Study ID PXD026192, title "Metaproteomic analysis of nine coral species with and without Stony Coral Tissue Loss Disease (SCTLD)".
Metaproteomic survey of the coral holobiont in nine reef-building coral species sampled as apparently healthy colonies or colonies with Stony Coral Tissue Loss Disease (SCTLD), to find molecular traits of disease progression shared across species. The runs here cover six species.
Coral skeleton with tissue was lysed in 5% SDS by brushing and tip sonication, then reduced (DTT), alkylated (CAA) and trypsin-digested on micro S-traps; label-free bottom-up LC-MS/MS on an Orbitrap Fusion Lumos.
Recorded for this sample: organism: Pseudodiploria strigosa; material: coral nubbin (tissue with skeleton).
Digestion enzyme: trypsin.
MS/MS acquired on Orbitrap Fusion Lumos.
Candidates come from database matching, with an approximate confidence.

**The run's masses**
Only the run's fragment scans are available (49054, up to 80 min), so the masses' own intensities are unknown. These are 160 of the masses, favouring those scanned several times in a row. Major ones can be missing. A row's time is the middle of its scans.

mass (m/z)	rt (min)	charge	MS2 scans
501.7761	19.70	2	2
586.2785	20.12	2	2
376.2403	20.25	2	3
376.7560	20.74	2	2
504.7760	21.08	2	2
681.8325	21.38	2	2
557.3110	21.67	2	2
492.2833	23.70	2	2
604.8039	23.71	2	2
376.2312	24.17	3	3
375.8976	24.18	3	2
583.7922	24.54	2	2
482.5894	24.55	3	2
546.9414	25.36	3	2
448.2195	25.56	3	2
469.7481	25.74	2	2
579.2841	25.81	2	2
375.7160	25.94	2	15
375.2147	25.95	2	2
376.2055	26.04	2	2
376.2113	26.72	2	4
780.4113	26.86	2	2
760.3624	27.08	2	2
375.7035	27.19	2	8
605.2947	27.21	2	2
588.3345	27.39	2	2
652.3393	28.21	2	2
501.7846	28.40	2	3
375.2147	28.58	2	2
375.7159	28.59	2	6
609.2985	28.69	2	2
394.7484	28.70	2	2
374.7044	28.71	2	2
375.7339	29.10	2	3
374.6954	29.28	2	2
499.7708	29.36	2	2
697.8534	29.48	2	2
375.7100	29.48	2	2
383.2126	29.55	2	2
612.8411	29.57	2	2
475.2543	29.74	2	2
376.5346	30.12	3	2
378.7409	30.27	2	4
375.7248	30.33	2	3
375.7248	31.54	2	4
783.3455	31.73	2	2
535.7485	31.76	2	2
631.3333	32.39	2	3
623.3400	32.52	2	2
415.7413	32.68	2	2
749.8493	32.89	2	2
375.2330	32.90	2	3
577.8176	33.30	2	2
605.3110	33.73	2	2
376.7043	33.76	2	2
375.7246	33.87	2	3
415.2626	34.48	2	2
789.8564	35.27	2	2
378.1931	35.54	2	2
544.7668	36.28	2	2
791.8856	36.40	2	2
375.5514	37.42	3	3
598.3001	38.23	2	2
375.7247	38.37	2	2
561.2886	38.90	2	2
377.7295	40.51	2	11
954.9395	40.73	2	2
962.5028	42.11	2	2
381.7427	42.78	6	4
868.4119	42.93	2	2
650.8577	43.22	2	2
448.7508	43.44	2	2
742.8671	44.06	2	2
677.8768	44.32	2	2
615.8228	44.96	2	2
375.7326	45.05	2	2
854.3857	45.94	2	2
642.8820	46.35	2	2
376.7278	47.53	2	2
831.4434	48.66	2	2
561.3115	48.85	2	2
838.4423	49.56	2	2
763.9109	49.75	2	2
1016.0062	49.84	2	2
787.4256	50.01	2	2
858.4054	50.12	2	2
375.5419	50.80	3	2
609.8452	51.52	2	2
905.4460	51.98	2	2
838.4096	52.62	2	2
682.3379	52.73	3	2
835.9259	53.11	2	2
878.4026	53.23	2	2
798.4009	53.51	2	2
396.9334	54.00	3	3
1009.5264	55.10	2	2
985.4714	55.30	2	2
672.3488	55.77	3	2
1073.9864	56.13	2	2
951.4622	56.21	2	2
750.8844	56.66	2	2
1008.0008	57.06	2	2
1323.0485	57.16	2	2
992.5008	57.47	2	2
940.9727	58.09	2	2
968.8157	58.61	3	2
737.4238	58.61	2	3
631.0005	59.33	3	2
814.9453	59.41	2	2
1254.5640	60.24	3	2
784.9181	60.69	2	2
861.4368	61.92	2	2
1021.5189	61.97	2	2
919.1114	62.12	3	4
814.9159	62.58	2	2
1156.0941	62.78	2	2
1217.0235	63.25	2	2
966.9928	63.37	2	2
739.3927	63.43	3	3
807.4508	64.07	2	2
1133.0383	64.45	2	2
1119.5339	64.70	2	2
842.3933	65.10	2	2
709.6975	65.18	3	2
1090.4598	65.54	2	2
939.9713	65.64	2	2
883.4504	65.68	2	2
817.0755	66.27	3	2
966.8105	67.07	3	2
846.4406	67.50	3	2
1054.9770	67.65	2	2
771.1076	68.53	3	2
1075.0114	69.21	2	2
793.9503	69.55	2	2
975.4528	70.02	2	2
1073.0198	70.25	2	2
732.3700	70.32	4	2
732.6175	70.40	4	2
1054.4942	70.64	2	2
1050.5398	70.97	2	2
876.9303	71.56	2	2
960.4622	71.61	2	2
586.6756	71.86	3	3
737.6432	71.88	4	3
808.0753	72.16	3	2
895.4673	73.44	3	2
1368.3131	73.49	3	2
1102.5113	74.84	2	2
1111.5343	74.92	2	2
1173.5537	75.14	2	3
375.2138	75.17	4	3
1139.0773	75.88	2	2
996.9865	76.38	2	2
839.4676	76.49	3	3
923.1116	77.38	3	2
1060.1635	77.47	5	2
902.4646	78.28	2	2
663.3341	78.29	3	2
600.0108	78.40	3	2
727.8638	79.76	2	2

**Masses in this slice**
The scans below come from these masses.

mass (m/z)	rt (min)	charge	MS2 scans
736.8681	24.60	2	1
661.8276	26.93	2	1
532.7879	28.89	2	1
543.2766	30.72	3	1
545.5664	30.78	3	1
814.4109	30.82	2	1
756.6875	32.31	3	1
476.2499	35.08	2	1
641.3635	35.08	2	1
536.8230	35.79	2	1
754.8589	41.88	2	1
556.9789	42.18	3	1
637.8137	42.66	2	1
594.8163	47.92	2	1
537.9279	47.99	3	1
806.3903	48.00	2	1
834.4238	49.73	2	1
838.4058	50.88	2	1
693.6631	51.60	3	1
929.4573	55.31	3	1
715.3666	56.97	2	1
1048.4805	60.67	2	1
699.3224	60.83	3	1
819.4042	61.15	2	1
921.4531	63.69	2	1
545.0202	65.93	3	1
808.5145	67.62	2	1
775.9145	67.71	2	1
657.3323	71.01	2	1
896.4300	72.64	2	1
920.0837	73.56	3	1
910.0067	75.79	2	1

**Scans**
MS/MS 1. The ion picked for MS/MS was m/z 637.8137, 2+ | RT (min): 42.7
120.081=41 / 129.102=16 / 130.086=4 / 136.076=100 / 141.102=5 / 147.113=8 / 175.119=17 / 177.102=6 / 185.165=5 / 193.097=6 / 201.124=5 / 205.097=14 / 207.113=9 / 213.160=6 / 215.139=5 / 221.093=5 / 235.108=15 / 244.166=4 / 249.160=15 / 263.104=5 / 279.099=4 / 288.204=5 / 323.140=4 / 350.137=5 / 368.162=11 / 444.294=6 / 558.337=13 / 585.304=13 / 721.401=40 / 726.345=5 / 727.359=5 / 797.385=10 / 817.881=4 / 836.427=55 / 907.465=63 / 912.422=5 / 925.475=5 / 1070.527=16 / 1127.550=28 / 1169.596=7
Best candidate: FGYADYNGVIR (prob. 0.99)
Assignments:
immonium F: 120.081
immonium Y: 136.076
y(1): 175.119
a(2): 177.102
internal VI-28: 185.165
internal GY-28: 193.097
b(2): 205.097
internal YA-28: 207.113
internal VI: 213.160
internal GY: 221.093
internal YA: 235.108
internal DY: 279.099
y(2): 288.204
internal YAD: 350.137
b(3): 368.162
y(4): 444.294
y(5): 558.337
y(6): 721.401
y(7): 836.427
y(8): 907.465
y(9): 1070.527
y(10): 1127.550

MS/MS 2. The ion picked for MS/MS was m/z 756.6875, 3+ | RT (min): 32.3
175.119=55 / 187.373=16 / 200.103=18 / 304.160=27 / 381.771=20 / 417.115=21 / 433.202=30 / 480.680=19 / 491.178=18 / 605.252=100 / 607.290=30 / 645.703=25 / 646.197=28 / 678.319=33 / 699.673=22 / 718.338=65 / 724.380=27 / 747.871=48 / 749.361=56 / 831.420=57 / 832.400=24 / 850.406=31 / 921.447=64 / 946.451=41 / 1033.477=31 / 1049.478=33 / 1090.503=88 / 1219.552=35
Best candidate: R(me)TSTM(ox)AATAQEGSDLLGDEER (prob. 0.85)
Assignments:
y(1): 175.119
internal AQ: 200.103
y(2): 304.160
y(3): 433.202
y(5): 605.252
b(5): 607.290
b(6): 678.319
y(6): 718.338
b(7): 749.361
y(7): 831.420
b(16)(2+): 832.400
b(8): 850.406
b(9): 921.447
y(8): 946.451
y(9): 1033.477
y(20)(2+): 1049.478
y(10): 1090.503
y(11): 1219.552

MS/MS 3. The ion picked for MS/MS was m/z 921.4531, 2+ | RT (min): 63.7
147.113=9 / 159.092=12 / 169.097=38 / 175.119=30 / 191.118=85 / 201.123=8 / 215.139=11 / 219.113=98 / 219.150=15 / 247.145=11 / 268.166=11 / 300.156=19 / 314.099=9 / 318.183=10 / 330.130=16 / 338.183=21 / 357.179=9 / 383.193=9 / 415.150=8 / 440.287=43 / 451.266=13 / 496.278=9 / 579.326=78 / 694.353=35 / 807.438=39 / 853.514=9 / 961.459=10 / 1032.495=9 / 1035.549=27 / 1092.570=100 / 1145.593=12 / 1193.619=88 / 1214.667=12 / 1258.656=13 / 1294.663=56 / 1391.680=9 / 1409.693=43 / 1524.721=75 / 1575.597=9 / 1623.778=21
Best candidate: AFVDDTTGDLLDQLYR (prob. 0.99)
Assignments:
y(1): 175.119
a(2): 191.118
b(2): 219.113
internal FV-28: 219.150
internal FV: 247.145
b(3): 318.183
internal VDD: 330.130
y(2): 338.183
internal LDQ: 357.179
y(3): 451.266
y(4): 579.326
y(5): 694.353
y(6): 807.438
y(8): 1035.549
y(9): 1092.570
y(10): 1193.619
y(11): 1294.663
y(12)-18: 1391.680
y(12): 1409.693
y(13): 1524.721
y(14): 1623.778

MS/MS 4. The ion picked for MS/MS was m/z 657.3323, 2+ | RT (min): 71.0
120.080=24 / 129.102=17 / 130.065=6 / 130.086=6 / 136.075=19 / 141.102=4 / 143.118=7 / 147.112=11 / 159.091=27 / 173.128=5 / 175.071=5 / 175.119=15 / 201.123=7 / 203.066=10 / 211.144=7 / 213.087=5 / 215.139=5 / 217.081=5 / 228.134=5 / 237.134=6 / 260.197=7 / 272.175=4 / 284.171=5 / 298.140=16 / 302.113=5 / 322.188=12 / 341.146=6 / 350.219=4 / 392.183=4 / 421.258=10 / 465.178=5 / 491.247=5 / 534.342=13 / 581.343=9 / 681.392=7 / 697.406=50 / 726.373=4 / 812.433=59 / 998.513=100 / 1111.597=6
Best candidate: DSIWDYLVFR (prob. 0.99)
Assignments:
immonium F: 120.080
immonium Y: 136.075
immonium W: 159.091
internal SI-28: 173.128
a(2): 175.071
y(1): 175.119
internal SI: 201.123
b(2): 203.066
b(3)-18: 298.140
internal WD: 302.113
y(2): 322.188
internal DYL: 392.183
y(3): 421.258
internal WDY: 465.178
y(7)-17(2+): 491.247
y(4): 534.342
y(5): 697.406
y(6): 812.433
y(7): 998.513
y(8): 1111.597

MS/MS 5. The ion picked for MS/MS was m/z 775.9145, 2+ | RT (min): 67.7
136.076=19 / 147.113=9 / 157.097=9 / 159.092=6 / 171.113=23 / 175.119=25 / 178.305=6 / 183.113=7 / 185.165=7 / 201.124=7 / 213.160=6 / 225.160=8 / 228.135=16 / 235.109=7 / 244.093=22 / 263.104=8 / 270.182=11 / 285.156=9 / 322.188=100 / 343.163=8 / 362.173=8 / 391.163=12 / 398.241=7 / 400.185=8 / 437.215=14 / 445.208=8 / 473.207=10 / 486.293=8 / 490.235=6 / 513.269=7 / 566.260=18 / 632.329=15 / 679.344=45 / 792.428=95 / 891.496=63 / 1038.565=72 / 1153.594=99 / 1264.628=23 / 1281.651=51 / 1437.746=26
Best candidate: IGVQDFVLLEDFR (prob. 0.99)
Assignments:
internal GV: 157.097
b(2): 171.113
y(1): 175.119
internal VL-28: 185.165
internal VL: 213.160
internal VQ: 228.135
internal DF-28: 235.109
internal QD: 244.093
internal DF: 263.104
b(3): 270.182
internal GVQ: 285.156
y(2): 322.188
internal VQD: 343.163
internal DFV: 362.173
internal QDF: 391.163
b(4): 398.241
internal GVQD: 400.185
y(3): 437.215
b(5): 513.269
y(4): 566.260
y(10)-18(2+): 632.329
y(5): 679.344
y(6): 792.428
y(7): 891.496
y(8): 1038.565
y(9): 1153.594
y(10)-17: 1264.628
y(10): 1281.651
y(12): 1437.746

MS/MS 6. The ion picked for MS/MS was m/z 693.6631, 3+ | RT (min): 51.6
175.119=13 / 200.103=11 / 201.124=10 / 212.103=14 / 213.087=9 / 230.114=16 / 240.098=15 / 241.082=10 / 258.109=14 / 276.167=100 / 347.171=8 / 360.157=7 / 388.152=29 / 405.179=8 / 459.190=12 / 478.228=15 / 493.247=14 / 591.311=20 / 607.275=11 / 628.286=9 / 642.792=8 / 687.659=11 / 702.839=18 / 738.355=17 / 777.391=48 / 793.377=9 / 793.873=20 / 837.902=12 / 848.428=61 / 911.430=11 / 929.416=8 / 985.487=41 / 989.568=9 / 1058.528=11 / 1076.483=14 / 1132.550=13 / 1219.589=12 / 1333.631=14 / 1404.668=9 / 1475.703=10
Best candidate: QEFAQAANSFHAWLSDTR (prob. 0.99)
Assignments:
y(1): 175.119
internal AQ: 200.103
internal LS: 201.124
a(2): 230.114
b(2)-18: 240.098
b(2)-17: 241.082
b(2): 258.109
y(2): 276.167
internal FAQ: 347.171
b(3)-17: 388.152
b(3): 405.179
b(4)-17: 459.190
y(4): 478.228
y(8)(2+): 493.247
y(5): 591.311
b(11)-18(2+): 607.275
b(12)-18(2+): 642.792
precursor-18(3+): 687.659
y(12)(2+): 702.839
y(13)(2+): 738.355
y(6): 777.391
y(14)-18(2+): 793.377
y(14)-17(2+): 793.873
y(15)(2+): 837.902
y(7): 848.428
y(16)(2+): 911.430
b(9)-18: 929.416
y(8): 985.487
b(10)-18: 1076.483
y(9): 1132.550
y(10): 1219.589
y(11): 1333.631
y(12): 1404.668
y(13): 1475.703

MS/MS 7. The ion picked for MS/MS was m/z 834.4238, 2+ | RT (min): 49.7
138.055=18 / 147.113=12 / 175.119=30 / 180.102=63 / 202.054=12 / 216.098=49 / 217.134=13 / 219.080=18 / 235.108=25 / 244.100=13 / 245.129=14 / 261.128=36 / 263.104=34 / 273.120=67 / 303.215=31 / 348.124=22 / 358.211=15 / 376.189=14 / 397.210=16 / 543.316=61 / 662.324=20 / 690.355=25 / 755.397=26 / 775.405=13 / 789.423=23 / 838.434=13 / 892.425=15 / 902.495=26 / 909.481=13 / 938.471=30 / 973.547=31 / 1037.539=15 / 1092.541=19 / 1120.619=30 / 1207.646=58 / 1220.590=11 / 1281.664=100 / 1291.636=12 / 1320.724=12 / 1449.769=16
Best candidate: AM(ox)ELSFALVNSSNIR (prob. 0.99)
Assignments:
y(1): 175.119
b(2): 219.080
b(3): 348.124
b(4)-64: 397.210
y(6): 690.355
y(7): 789.423
y(9): 973.547
b(10): 1092.541
y(10): 1120.619
y(11): 1207.646
y(12): 1320.724
y(13): 1449.769

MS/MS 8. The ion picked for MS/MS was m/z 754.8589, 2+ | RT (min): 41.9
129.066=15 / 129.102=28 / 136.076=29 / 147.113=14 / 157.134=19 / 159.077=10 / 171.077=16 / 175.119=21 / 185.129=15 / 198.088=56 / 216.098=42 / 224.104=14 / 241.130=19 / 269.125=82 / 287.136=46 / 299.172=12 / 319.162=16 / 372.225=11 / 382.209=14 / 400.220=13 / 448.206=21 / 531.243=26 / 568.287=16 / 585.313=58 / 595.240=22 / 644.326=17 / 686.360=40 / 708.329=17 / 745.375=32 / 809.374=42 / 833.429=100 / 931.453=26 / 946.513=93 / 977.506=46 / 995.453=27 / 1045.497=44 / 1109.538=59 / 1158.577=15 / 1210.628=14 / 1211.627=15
Best candidate: GASAINWTLM(ox)EGDK (prob. 0.99)
Assignments:
b(2): 129.066
y(1)-18: 129.102
y(1): 147.113
b(3)-18: 198.088
b(3): 216.098
b(4)-18: 269.125
b(4): 287.136
internal AIN: 299.172
y(3): 319.162
a(5): 372.225
b(5)-18: 382.209
b(5): 400.220
y(4): 448.206
y(5)-64: 531.243
y(5): 595.240
y(6)-64: 644.326
y(6): 708.329
y(7)-64: 745.375
y(7): 809.374
y(8)-64: 931.453
y(8): 995.453
y(9)-64: 1045.497
y(10)-64: 1158.577

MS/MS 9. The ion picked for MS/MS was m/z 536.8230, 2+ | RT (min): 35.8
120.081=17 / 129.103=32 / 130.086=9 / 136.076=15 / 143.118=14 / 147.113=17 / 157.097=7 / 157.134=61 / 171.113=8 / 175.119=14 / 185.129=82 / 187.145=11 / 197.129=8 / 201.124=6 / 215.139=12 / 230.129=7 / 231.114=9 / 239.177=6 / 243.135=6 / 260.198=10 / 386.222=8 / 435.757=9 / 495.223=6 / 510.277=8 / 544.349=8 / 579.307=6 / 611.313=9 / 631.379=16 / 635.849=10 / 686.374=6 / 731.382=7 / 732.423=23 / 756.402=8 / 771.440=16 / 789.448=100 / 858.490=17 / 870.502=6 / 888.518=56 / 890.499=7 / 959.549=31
Best candidate: LAVGTSNGLLK (prob. 0.99)
Assignments:
y(1)-18: 129.103
y(1)-17: 130.086
internal AV-28: 143.118
y(1): 147.113
internal VG: 157.097
a(2): 157.134
internal AV: 171.113
b(2): 185.129
y(2): 260.198
y(8)-18(2+): 386.222
y(9)-18(2+): 435.757
y(5): 544.349
y(6): 631.379
y(7): 732.423
y(8)-18: 771.440
y(8): 789.448
y(9)-18: 870.502
y(9): 888.518
y(10): 959.549

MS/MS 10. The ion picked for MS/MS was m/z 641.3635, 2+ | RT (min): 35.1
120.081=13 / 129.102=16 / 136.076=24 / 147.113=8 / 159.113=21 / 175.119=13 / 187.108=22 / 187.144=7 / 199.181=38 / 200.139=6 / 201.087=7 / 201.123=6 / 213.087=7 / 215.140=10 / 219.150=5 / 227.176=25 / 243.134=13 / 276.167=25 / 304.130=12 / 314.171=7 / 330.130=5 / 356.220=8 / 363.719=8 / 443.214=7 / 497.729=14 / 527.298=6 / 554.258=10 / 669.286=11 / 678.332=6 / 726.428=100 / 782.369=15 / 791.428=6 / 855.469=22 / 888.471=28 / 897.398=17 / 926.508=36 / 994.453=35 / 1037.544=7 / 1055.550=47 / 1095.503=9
Best candidate: ILEAEPANAVVR (prob. 0.90)
Assignments:
y(1): 175.119
a(2): 199.181
internal EA: 201.087
internal LE-28: 215.140
b(2): 227.176
internal LE: 243.134
internal LEA: 314.171
internal EAE: 330.130
b(3): 356.220
y(7)(2+): 363.719
internal LEAE: 443.214
y(7): 726.428
y(8): 855.469
y(9): 926.508
y(10)-18: 1037.544
y(10): 1055.550

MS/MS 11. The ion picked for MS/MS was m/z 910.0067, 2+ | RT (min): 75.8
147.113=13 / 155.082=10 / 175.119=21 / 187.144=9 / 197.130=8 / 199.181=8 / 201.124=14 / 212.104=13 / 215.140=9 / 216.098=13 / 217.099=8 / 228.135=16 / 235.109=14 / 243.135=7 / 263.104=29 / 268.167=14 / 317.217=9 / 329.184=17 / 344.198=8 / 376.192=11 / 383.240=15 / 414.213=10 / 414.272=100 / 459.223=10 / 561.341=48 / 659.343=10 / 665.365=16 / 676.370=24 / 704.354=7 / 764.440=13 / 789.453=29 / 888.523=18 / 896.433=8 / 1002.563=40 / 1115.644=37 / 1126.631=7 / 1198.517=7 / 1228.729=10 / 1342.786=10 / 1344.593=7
Best candidate: FDLTNLLNVLDFPGLK (prob. 0.99)
Assignments:
y(1): 147.113
internal PG: 155.082
internal LT-28: 187.144
internal LT-18: 197.130
internal LT: 215.140
internal TN: 216.098
internal NL: 228.135
a(2): 235.109
b(2): 263.104
internal PGL: 268.167
y(3): 317.217
internal LTN: 329.184
b(3): 376.192
y(4): 414.272
b(4)-18: 459.223
y(5): 561.341
y(6)-17: 659.343
y(6): 676.370
b(6): 704.354
y(7): 789.453
y(8): 888.523
y(9): 1002.563
y(10): 1115.644
b(10)-17: 1126.631
y(11): 1228.729
y(12): 1342.786

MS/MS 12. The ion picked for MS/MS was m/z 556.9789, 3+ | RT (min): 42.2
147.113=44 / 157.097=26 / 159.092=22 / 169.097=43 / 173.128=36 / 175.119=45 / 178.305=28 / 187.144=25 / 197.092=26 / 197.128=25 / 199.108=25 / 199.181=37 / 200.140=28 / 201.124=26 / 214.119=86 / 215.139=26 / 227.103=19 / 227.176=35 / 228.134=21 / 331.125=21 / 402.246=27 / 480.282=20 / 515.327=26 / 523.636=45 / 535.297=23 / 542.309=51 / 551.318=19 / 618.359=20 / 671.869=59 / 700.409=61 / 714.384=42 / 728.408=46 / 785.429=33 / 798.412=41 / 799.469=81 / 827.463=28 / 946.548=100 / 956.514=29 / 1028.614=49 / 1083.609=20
Best candidate: VNIGTTHFVNAVIQR (prob. 0.99)
Assignments:
y(1): 175.119
b(2)-17: 197.092
internal NI-28: 200.140
b(2): 214.119
internal NI: 228.134
y(4): 515.327
y(9)(2+): 542.309
y(12)(2+): 671.869
y(6): 700.409
y(13)(2+): 728.408
y(14)(2+): 785.429
y(8): 946.548
y(9): 1083.609

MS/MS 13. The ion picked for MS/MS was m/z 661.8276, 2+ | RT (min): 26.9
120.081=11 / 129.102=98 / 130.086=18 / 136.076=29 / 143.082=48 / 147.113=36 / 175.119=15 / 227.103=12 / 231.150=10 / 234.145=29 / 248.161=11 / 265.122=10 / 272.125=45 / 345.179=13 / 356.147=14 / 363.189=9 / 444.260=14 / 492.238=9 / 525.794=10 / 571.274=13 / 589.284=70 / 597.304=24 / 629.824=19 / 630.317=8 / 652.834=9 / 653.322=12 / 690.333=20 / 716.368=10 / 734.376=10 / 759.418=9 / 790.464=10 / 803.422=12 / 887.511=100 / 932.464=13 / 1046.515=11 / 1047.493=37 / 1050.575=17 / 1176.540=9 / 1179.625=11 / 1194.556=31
Best candidate: unidentified

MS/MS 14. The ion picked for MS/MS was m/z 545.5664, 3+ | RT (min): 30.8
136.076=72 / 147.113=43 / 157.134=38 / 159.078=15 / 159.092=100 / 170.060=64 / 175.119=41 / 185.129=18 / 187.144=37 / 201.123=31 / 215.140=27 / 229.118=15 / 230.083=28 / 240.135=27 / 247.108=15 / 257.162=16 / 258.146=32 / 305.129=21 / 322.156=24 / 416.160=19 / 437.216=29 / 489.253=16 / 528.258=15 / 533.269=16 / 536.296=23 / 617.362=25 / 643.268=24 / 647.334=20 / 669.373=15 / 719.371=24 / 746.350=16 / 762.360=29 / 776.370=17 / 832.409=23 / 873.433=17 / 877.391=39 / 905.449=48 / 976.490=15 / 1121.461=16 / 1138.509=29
Best candidate: WYM(ox)NFDDDEKQK (prob. 0.99)
Assignments:
immonium Y: 136.076
y(1): 147.113
immonium W: 159.092
y(2)-18: 257.162
y(2)-17: 258.146
a(2): 322.156
y(10)(2+): 643.268
y(5): 647.334
y(6): 762.360
y(7): 877.391
y(9)-17: 1121.461
y(9): 1138.509

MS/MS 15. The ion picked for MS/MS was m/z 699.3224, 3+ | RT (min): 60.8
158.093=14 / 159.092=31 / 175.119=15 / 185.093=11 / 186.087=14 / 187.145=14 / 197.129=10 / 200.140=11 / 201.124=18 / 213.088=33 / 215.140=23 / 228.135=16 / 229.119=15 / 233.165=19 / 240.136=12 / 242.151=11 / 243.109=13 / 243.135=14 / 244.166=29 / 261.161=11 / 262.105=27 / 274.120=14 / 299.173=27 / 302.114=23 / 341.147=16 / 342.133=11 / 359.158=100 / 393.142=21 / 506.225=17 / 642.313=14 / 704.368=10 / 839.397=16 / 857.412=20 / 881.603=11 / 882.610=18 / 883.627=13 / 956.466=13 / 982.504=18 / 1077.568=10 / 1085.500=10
Best candidate: NALAQETEVELYNDFPDQ (prob. 0.90)
Assignments:
a(2): 158.093
b(2): 186.087
y(2): 262.105
b(3): 299.173
y(3)-18: 341.147
y(3)-17: 342.133
y(3): 359.158
internal YND: 393.142
y(4): 506.225
b(8)-18: 839.397
b(8): 857.412
b(9): 956.466
b(10): 1085.500

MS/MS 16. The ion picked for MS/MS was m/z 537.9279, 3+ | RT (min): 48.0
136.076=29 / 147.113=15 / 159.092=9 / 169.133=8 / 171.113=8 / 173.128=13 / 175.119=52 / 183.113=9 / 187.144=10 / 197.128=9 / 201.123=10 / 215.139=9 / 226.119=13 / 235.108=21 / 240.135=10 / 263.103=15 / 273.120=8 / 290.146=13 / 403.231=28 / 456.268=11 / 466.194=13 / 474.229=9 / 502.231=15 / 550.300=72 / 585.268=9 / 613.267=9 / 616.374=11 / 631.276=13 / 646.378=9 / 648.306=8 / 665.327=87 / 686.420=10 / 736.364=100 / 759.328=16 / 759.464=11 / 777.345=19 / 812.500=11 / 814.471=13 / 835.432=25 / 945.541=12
Best candidate: EKDFEQVADFIDR (prob. 0.99)
Assignments:
internal VA: 171.113
y(1): 175.119
internal DF-28: 235.108
b(2)-18: 240.135
internal DF: 263.103
y(2)-17: 273.120
y(2): 290.146
y(3): 403.231
b(8)(2+): 474.229
b(4)-18: 502.231
y(4): 550.300
b(5)-18: 631.276
y(5)-17: 648.306
y(5): 665.327
y(6): 736.364
b(6)-18: 759.328
b(6): 777.345
y(7): 835.432

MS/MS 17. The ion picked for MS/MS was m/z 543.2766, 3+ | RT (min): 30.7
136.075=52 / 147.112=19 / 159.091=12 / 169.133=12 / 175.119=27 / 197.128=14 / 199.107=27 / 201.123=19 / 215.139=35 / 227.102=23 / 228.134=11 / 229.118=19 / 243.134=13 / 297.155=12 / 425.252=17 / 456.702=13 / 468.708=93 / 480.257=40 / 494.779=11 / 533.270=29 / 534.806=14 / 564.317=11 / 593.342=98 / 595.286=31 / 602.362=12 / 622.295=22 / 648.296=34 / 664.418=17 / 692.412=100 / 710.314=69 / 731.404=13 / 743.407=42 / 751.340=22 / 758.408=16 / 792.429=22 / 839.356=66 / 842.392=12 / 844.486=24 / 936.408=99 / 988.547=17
Best candidate: KPQAPAVPEDDGFTR (prob. 0.99)
Assignments:
internal VP-28: 169.133
y(1): 175.119
internal VP: 197.128
internal PE-28: 199.107
internal PE: 227.102
internal PQA: 297.155
b(4): 425.252
y(8)(2+): 468.708
y(4): 480.257
internal PQAPAV: 564.317
b(6): 593.342
y(5): 595.286
a(7): 664.418
b(7): 692.412
y(6): 710.314
y(7): 839.356
y(8): 936.408

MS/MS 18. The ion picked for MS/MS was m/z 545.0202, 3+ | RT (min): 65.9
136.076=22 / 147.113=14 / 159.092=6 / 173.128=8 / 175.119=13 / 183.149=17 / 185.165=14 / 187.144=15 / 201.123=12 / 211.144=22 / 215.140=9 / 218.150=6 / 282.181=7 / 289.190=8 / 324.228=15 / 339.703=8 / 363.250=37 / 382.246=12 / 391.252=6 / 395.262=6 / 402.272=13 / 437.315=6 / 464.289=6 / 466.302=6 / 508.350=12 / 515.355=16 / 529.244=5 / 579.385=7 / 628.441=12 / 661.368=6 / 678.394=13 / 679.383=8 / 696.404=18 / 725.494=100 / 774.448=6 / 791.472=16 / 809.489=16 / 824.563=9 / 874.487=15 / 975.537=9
Best candidate: QAKPLASLVPLILAAK (prob. 0.99)
Assignments:
y(1): 147.113
internal PL-28: 183.149
y(2)-17: 201.123
internal PL: 211.144
y(2): 218.150
internal PLA: 282.181
y(3): 289.190
internal PLI: 324.228
b(7)-18(2+): 339.703
y(7)(2+): 363.250
y(4): 402.272
internal PLIL: 437.315
internal PLILA: 508.350
y(5): 515.355
internal PLILAA: 579.385
y(6): 628.441
b(7)-18: 678.394
b(7)-17: 679.383
b(7): 696.404
y(7): 725.494
b(8)-18: 791.472
b(8): 809.489
y(8): 824.563

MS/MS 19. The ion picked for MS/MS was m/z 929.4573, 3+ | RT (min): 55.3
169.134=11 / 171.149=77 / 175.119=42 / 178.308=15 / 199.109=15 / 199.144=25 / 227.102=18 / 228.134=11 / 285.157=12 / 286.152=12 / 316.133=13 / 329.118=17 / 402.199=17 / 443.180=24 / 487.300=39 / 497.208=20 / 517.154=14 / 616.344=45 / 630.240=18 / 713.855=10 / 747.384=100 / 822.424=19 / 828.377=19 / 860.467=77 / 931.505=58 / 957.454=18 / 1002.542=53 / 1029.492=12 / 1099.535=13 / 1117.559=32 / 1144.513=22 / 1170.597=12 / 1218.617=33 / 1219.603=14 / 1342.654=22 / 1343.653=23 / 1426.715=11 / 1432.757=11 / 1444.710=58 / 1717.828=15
Best candidate: unknown

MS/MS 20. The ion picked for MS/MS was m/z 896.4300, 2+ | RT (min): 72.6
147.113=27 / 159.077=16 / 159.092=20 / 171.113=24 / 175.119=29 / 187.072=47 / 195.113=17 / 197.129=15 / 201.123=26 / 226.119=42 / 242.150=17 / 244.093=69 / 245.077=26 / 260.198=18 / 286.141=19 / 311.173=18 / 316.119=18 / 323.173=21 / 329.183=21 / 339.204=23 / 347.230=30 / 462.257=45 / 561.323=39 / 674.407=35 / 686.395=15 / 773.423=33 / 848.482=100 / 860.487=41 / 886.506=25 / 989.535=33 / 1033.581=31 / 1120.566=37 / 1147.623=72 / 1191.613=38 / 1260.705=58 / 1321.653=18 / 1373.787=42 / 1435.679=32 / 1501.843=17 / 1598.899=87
Best candidate: GEGLDEAMEWLVDSLK (prob. 0.99)
Assignments:
y(1): 147.113
a(2): 159.077
immonium W: 159.092
b(2): 187.072
b(3): 244.093
y(2): 260.198
internal GLD: 286.141
y(3): 347.230
y(4): 462.257
y(5): 561.323
y(6): 674.407
y(7): 860.487
y(8): 989.535
y(9): 1120.566
y(10): 1191.613
y(12): 1435.679

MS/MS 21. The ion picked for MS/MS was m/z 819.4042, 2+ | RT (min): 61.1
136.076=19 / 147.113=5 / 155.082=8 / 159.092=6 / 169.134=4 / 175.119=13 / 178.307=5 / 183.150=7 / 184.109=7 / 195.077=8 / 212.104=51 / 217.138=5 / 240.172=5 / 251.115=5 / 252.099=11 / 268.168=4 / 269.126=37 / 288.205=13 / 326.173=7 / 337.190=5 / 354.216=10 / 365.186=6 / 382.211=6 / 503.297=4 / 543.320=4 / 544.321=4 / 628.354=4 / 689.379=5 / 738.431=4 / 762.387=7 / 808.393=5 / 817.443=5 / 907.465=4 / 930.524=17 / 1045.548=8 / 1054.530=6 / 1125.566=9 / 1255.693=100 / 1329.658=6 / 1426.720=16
Best candidate: NPPGFAFVEFEDLR (prob. 0.99)
Assignments:
y(1): 175.119
a(2): 184.109
b(2)-17: 195.077
b(2): 212.104
y(2): 288.205
y(13)(2+): 762.387
y(6): 808.393
y(7): 907.465
y(8): 1054.530
y(9): 1125.566
y(11): 1329.658
y(12): 1426.720

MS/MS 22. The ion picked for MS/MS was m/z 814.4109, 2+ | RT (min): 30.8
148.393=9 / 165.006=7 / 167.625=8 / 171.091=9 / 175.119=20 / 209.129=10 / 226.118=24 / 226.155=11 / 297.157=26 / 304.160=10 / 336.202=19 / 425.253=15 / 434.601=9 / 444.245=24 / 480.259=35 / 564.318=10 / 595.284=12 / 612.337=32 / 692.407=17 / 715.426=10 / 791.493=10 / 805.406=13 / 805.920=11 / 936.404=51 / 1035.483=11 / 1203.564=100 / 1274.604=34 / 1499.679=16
Same neutral mass as scan 17, at another charge and at about the same time. The peaks in common include that scan's b(4), b(7), y(1), y(4), y(5) and y(8).
Best candidate: KPQAPAVPEDDGFTR (prob. 0.99)
Assignments:
y(1): 175.119
b(2)-17: 209.129
internal PQ: 226.118
b(2): 226.155
internal PQA: 297.157
b(3)-18: 336.202
b(4): 425.253
y(4): 480.259
internal PQAPAV: 564.318
y(5): 595.284
b(7): 692.407
precursor-18(2+): 805.406
y(8): 936.404
y(9): 1035.483
y(11): 1203.564
y(12): 1274.604

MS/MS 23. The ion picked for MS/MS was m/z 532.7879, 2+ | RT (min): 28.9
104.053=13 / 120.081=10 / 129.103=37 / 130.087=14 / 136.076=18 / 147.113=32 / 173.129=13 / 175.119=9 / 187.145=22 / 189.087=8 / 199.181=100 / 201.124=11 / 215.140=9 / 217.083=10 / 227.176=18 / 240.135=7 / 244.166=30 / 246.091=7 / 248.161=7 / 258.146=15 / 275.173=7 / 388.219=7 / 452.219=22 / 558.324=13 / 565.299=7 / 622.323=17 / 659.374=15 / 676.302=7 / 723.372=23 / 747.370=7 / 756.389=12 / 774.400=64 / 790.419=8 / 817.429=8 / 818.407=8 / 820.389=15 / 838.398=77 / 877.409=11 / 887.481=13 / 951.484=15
Best candidate: ILDTGIGM(ox)TK (prob. 0.99)
Assignments:
immonium M: 104.053
y(1)-18: 129.103
y(1)-17: 130.087
y(1): 147.113
internal DT-28: 189.087
a(2): 199.181
internal DT: 217.083
b(2): 227.176
y(2): 248.161
y(4)-64: 388.219
y(4): 452.219
y(6)-64: 558.324
y(5): 565.299
y(6): 622.323
y(7)-64: 659.374
y(7): 723.372
y(8)-64: 774.400
y(8)-18: 820.389
y(8): 838.398
y(9)-64: 887.481
y(9): 951.484

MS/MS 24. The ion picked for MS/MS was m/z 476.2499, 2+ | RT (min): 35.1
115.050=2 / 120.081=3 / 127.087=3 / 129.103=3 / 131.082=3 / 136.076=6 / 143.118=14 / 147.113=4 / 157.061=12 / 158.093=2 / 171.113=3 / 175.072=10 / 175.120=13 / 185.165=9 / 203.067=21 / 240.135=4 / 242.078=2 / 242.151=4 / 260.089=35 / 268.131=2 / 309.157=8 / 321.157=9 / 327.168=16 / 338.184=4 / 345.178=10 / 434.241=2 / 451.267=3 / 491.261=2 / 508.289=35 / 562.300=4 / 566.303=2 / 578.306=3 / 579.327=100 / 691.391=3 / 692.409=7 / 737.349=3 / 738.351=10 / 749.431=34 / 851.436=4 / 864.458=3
Best candidate: SDGIAGLYR (prob. 0.99)
Assignments:
immonium Y: 136.076
internal GI-28: 143.118
y(1)-17: 158.093
internal GI: 171.113
a(2): 175.072
y(1): 175.120
b(2): 203.067
b(3)-18: 242.078
internal GIA: 242.151
b(3): 260.089
y(2)-17: 321.157
y(2): 338.184
y(3)-17: 434.241
y(3): 451.267
y(4)-17: 491.261
y(4): 508.289
y(5)-17: 562.300
y(5): 579.327
y(6): 692.409
y(7): 749.431
y(8): 864.458

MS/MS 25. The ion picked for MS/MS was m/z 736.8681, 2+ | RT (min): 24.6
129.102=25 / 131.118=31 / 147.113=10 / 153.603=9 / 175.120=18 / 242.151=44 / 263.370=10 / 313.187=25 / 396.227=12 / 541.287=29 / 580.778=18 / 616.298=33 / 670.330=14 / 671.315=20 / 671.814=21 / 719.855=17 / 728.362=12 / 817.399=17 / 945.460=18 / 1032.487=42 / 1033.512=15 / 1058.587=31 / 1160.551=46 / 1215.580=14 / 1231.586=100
Best candidate: LQAGASQFEHSAAR (prob. 0.99)
Assignments:
y(1): 175.120
b(2): 242.151
b(3): 313.187
y(5): 541.287
y(11)(2+): 580.778
y(12)(2+): 616.298
y(6): 670.330
y(13)-18(2+): 671.315
y(13)-17(2+): 671.814
precursor-17(2+): 728.362
y(7): 817.399
y(8): 945.460
y(9): 1032.487
y(11): 1160.551
y(12): 1231.586

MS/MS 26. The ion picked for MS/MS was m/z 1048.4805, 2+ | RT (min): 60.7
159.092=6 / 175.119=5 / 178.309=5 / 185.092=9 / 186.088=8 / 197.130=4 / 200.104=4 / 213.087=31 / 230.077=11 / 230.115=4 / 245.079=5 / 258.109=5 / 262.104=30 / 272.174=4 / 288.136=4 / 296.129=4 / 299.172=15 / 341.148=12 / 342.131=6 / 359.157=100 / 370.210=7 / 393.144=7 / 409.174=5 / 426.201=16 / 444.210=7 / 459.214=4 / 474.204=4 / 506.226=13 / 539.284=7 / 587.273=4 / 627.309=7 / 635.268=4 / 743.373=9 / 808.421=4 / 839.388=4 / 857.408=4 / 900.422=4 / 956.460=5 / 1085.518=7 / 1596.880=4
Same neutral mass as scan 15, in a different charge state and at about the same time. Shared peaks include that scan's b(2), b(3), b(8), b(10), y(2), y(3) and y(4).
Best candidate: NALAQETEVELYNDFPDQ (prob. 0.99)
Assignments:
internal PD-28: 185.092
b(2): 186.088
internal AQ: 200.104
internal PD: 213.087
internal ND: 230.077
internal QE-28: 230.115
y(2)-17: 245.079
internal QE: 258.109
y(2): 262.104
b(3): 299.172
y(3)-18: 341.148
y(3)-17: 342.131
y(3): 359.157
b(4): 370.210
internal YND: 393.144
internal ETEV: 459.214
y(4): 506.226
b(6): 627.309
b(8)-18: 839.388
b(8): 857.408
b(10): 1085.518

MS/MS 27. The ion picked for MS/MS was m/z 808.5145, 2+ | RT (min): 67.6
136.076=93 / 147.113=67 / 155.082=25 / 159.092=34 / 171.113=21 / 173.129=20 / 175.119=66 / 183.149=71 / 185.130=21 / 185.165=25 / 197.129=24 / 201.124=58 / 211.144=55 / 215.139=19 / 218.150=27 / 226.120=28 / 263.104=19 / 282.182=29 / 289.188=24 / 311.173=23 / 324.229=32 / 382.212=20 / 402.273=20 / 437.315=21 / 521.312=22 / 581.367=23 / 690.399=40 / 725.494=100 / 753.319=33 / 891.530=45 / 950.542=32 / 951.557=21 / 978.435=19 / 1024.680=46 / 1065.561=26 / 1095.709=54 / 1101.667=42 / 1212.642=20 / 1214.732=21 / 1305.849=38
Against scan 18, the neutral mass is about 17.02 Da lighter. Recurring here: that scan's y(1), y(2), y(3), y(4) and y(7).
Best candidate: (pyro)-QAKPLASLVPLILAAK (prob. 0.99)
Assignments:
y(1): 147.113
a(2): 155.082
internal PL-28: 183.149
internal LA: 185.130
internal VP: 197.129
y(2)-17: 201.124
internal PL: 211.144
y(2): 218.150
internal PLA: 282.182
y(3): 289.188
b(3): 311.173
internal PLI: 324.229
y(4): 402.273
internal PLIL: 437.315
b(5): 521.312
internal PLASLV: 581.367
y(7): 725.494
b(9): 891.530
y(10): 1024.680
y(11): 1095.709
b(11): 1101.667
y(13): 1305.849

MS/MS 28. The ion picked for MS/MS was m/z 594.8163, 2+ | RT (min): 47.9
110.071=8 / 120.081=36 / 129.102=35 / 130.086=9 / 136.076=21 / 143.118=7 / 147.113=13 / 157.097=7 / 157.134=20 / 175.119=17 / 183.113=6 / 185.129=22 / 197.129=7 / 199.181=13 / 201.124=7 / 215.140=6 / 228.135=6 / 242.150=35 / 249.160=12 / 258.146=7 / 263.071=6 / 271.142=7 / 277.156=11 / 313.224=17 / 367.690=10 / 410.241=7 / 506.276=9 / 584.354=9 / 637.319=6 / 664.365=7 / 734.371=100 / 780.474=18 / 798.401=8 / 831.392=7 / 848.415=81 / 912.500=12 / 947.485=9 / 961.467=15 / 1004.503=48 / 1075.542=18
Best candidate: LAGVNPMSLMR (prob. 0.99)
Assignments:
internal GV-28: 129.102
internal GV: 157.097
a(2): 157.134
y(1): 175.119
internal SL-18: 183.113
b(2): 185.129
internal SL: 201.124
internal AGV: 228.135
b(3): 242.150
internal GVN: 271.142
y(6)(2+): 367.690
y(4): 506.276
y(5): 637.319
y(6): 734.371
y(7)-17: 831.392
y(7): 848.415
y(8): 947.485
y(9): 1004.503
y(10): 1075.542

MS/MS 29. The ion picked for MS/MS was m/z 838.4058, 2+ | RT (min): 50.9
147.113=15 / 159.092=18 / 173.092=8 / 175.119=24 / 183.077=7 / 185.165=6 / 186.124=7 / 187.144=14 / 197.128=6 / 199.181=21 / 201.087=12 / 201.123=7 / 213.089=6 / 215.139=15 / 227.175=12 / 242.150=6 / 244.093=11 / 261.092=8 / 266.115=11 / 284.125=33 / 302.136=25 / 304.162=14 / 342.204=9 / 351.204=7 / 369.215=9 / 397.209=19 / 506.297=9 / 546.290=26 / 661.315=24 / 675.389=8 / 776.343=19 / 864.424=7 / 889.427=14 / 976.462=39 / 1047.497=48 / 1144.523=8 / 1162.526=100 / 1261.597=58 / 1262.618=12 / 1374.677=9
Best candidate: EATLVDASLDDIEER (prob. 0.99)
Assignments:
a(2): 173.092
y(1): 175.119
b(2)-18: 183.077
internal TL-28: 187.144
internal TL-18: 197.128
b(2): 201.087
internal SL: 201.123
internal TL: 215.139
b(3)-18: 284.125
b(3): 302.136
y(2): 304.162
b(4)-18: 397.209
y(4): 546.290
y(5): 661.315
y(6): 776.343
y(7): 889.427
y(8): 976.462
y(9): 1047.497
y(10)-18: 1144.523
y(10): 1162.526
y(11): 1261.597
y(12): 1374.677

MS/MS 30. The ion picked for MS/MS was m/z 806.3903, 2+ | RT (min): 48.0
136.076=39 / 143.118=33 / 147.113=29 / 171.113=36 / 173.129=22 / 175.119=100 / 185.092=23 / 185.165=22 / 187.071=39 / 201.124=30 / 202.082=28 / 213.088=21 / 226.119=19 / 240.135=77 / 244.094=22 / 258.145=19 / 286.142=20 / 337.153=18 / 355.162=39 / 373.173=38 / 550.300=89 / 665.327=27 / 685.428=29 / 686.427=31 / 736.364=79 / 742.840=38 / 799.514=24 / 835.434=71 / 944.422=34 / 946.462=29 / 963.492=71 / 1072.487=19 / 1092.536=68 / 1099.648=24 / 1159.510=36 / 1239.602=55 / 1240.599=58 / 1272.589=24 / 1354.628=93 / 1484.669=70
The same neutral mass as scan 16, in a different charge state and at about the same time. Recurring here: that scan's y(1), y(4), y(5), y(6) and y(7).
Best candidate: EKDFEQVADFIDR (prob. 0.99)
Assignments:
internal VA-28: 143.118
internal VA: 171.113
y(1): 175.119
internal AD: 187.071
b(2)-18: 240.135
b(2): 258.145
internal VAD: 286.142
b(3)-18: 355.162
b(3): 373.173
y(4): 550.300
y(5): 665.327
y(6): 736.364
y(7): 835.434
y(8)-17: 946.462
y(8): 963.492
y(9): 1092.536
y(10): 1239.602
y(10) M+1: 1240.599
y(11): 1354.628

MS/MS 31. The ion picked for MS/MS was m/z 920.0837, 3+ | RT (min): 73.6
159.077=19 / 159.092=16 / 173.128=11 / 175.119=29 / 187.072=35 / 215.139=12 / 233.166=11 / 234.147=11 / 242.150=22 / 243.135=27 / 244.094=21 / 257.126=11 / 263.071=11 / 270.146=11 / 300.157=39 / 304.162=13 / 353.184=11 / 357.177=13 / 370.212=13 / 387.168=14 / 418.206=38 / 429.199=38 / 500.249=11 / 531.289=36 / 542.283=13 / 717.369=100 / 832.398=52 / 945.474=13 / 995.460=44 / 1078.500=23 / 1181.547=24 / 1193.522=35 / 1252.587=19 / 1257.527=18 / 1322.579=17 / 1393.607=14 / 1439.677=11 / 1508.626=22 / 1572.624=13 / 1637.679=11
Best candidate: DALQ(deam)LQQFIQDSEDMYDWLNER (prob. 0.99)
Assignments:
a(2): 159.077
immonium W: 159.092
y(1): 175.119
b(2): 187.072
internal LQ(deam)-28: 215.139
internal LQ: 242.150
internal LQ(deam): 243.135
internal QD: 244.094
internal QQ: 257.126
b(3): 300.157
y(2): 304.162
internal IQD: 357.177
internal LQQ: 370.212
y(3): 418.206
b(4): 429.199
y(4): 531.289
b(5): 542.283
y(5): 717.369
y(6): 832.398
b(8): 945.474
y(7): 995.460
y(12): 1572.624

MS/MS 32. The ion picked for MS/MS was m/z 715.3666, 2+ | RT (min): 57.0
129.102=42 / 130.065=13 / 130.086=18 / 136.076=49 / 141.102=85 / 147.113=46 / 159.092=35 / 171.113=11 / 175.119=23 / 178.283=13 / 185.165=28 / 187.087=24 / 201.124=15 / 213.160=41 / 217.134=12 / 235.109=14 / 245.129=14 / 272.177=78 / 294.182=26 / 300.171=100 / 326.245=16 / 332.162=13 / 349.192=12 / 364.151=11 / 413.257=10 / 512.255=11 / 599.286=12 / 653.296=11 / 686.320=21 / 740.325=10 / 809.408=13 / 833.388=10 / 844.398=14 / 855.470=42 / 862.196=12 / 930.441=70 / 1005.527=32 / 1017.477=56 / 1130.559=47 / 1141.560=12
Best candidate: IWLSPYASYAMK (prob. 0.99)
Assignments:
y(1)-18: 129.102
y(1)-17: 130.086
immonium Y: 136.076
y(1): 147.113
immonium W: 159.092
internal LS: 201.124
internal YA: 235.109
a(2): 272.177
b(2): 300.171
y(3)-17: 332.162
y(3): 349.192
b(3): 413.257
y(4): 512.255
y(5): 599.286
y(6)-17: 653.296
y(7): 833.388
y(8): 930.441
y(9): 1017.477
y(10): 1130.559

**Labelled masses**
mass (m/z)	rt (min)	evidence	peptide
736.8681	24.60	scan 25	LQAGASQFEHSAAR
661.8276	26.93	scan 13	unlabelled
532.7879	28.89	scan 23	ILDTGIGM(ox)TK
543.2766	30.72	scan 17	KPQAPAVPEDDGFTR
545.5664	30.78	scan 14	WYM(ox)NFDDDEKQK
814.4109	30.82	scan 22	KPQAPAVPEDDGFTR
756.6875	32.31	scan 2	R(me)TSTM(ox)AATAQEGSDLLGDEER
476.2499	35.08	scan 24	SDGIAGLYR
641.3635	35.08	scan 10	ILEAEPANAVVR
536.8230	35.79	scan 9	LAVGTSNGLLK
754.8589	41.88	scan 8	GASAINWTLM(ox)EGDK
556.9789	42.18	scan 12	VNIGTTHFVNAVIQR
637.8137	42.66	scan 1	FGYADYNGVIR
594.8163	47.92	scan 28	LAGVNPMSLMR
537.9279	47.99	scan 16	EKDFEQVADFIDR
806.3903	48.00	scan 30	EKDFEQVADFIDR
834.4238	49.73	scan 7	AM(ox)ELSFALVNSSNIR
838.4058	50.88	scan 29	EATLVDASLDDIEER
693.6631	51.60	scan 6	QEFAQAANSFHAWLSDTR
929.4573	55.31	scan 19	unlabelled
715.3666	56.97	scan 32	IWLSPYASYAMK
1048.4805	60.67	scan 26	NALAQETEVELYNDFPDQ
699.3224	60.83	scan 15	NALAQETEVELYNDFPDQ
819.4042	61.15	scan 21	NPPGFAFVEFEDLR
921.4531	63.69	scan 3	AFVDDTTGDLLDQLYR
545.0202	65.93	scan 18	QAKPLASLVPLILAAK
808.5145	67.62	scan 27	(pyro)-QAKPLASLVPLILAAK
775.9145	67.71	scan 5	IGVQDFVLLEDFR
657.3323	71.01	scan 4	DSIWDYLVFR
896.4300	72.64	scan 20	GEGLDEAMEWLVDSLK
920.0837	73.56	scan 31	DALQ(deam)LQQFIQDSEDMYDWLNER
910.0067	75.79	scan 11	FDLTNLLNVLDFPGLK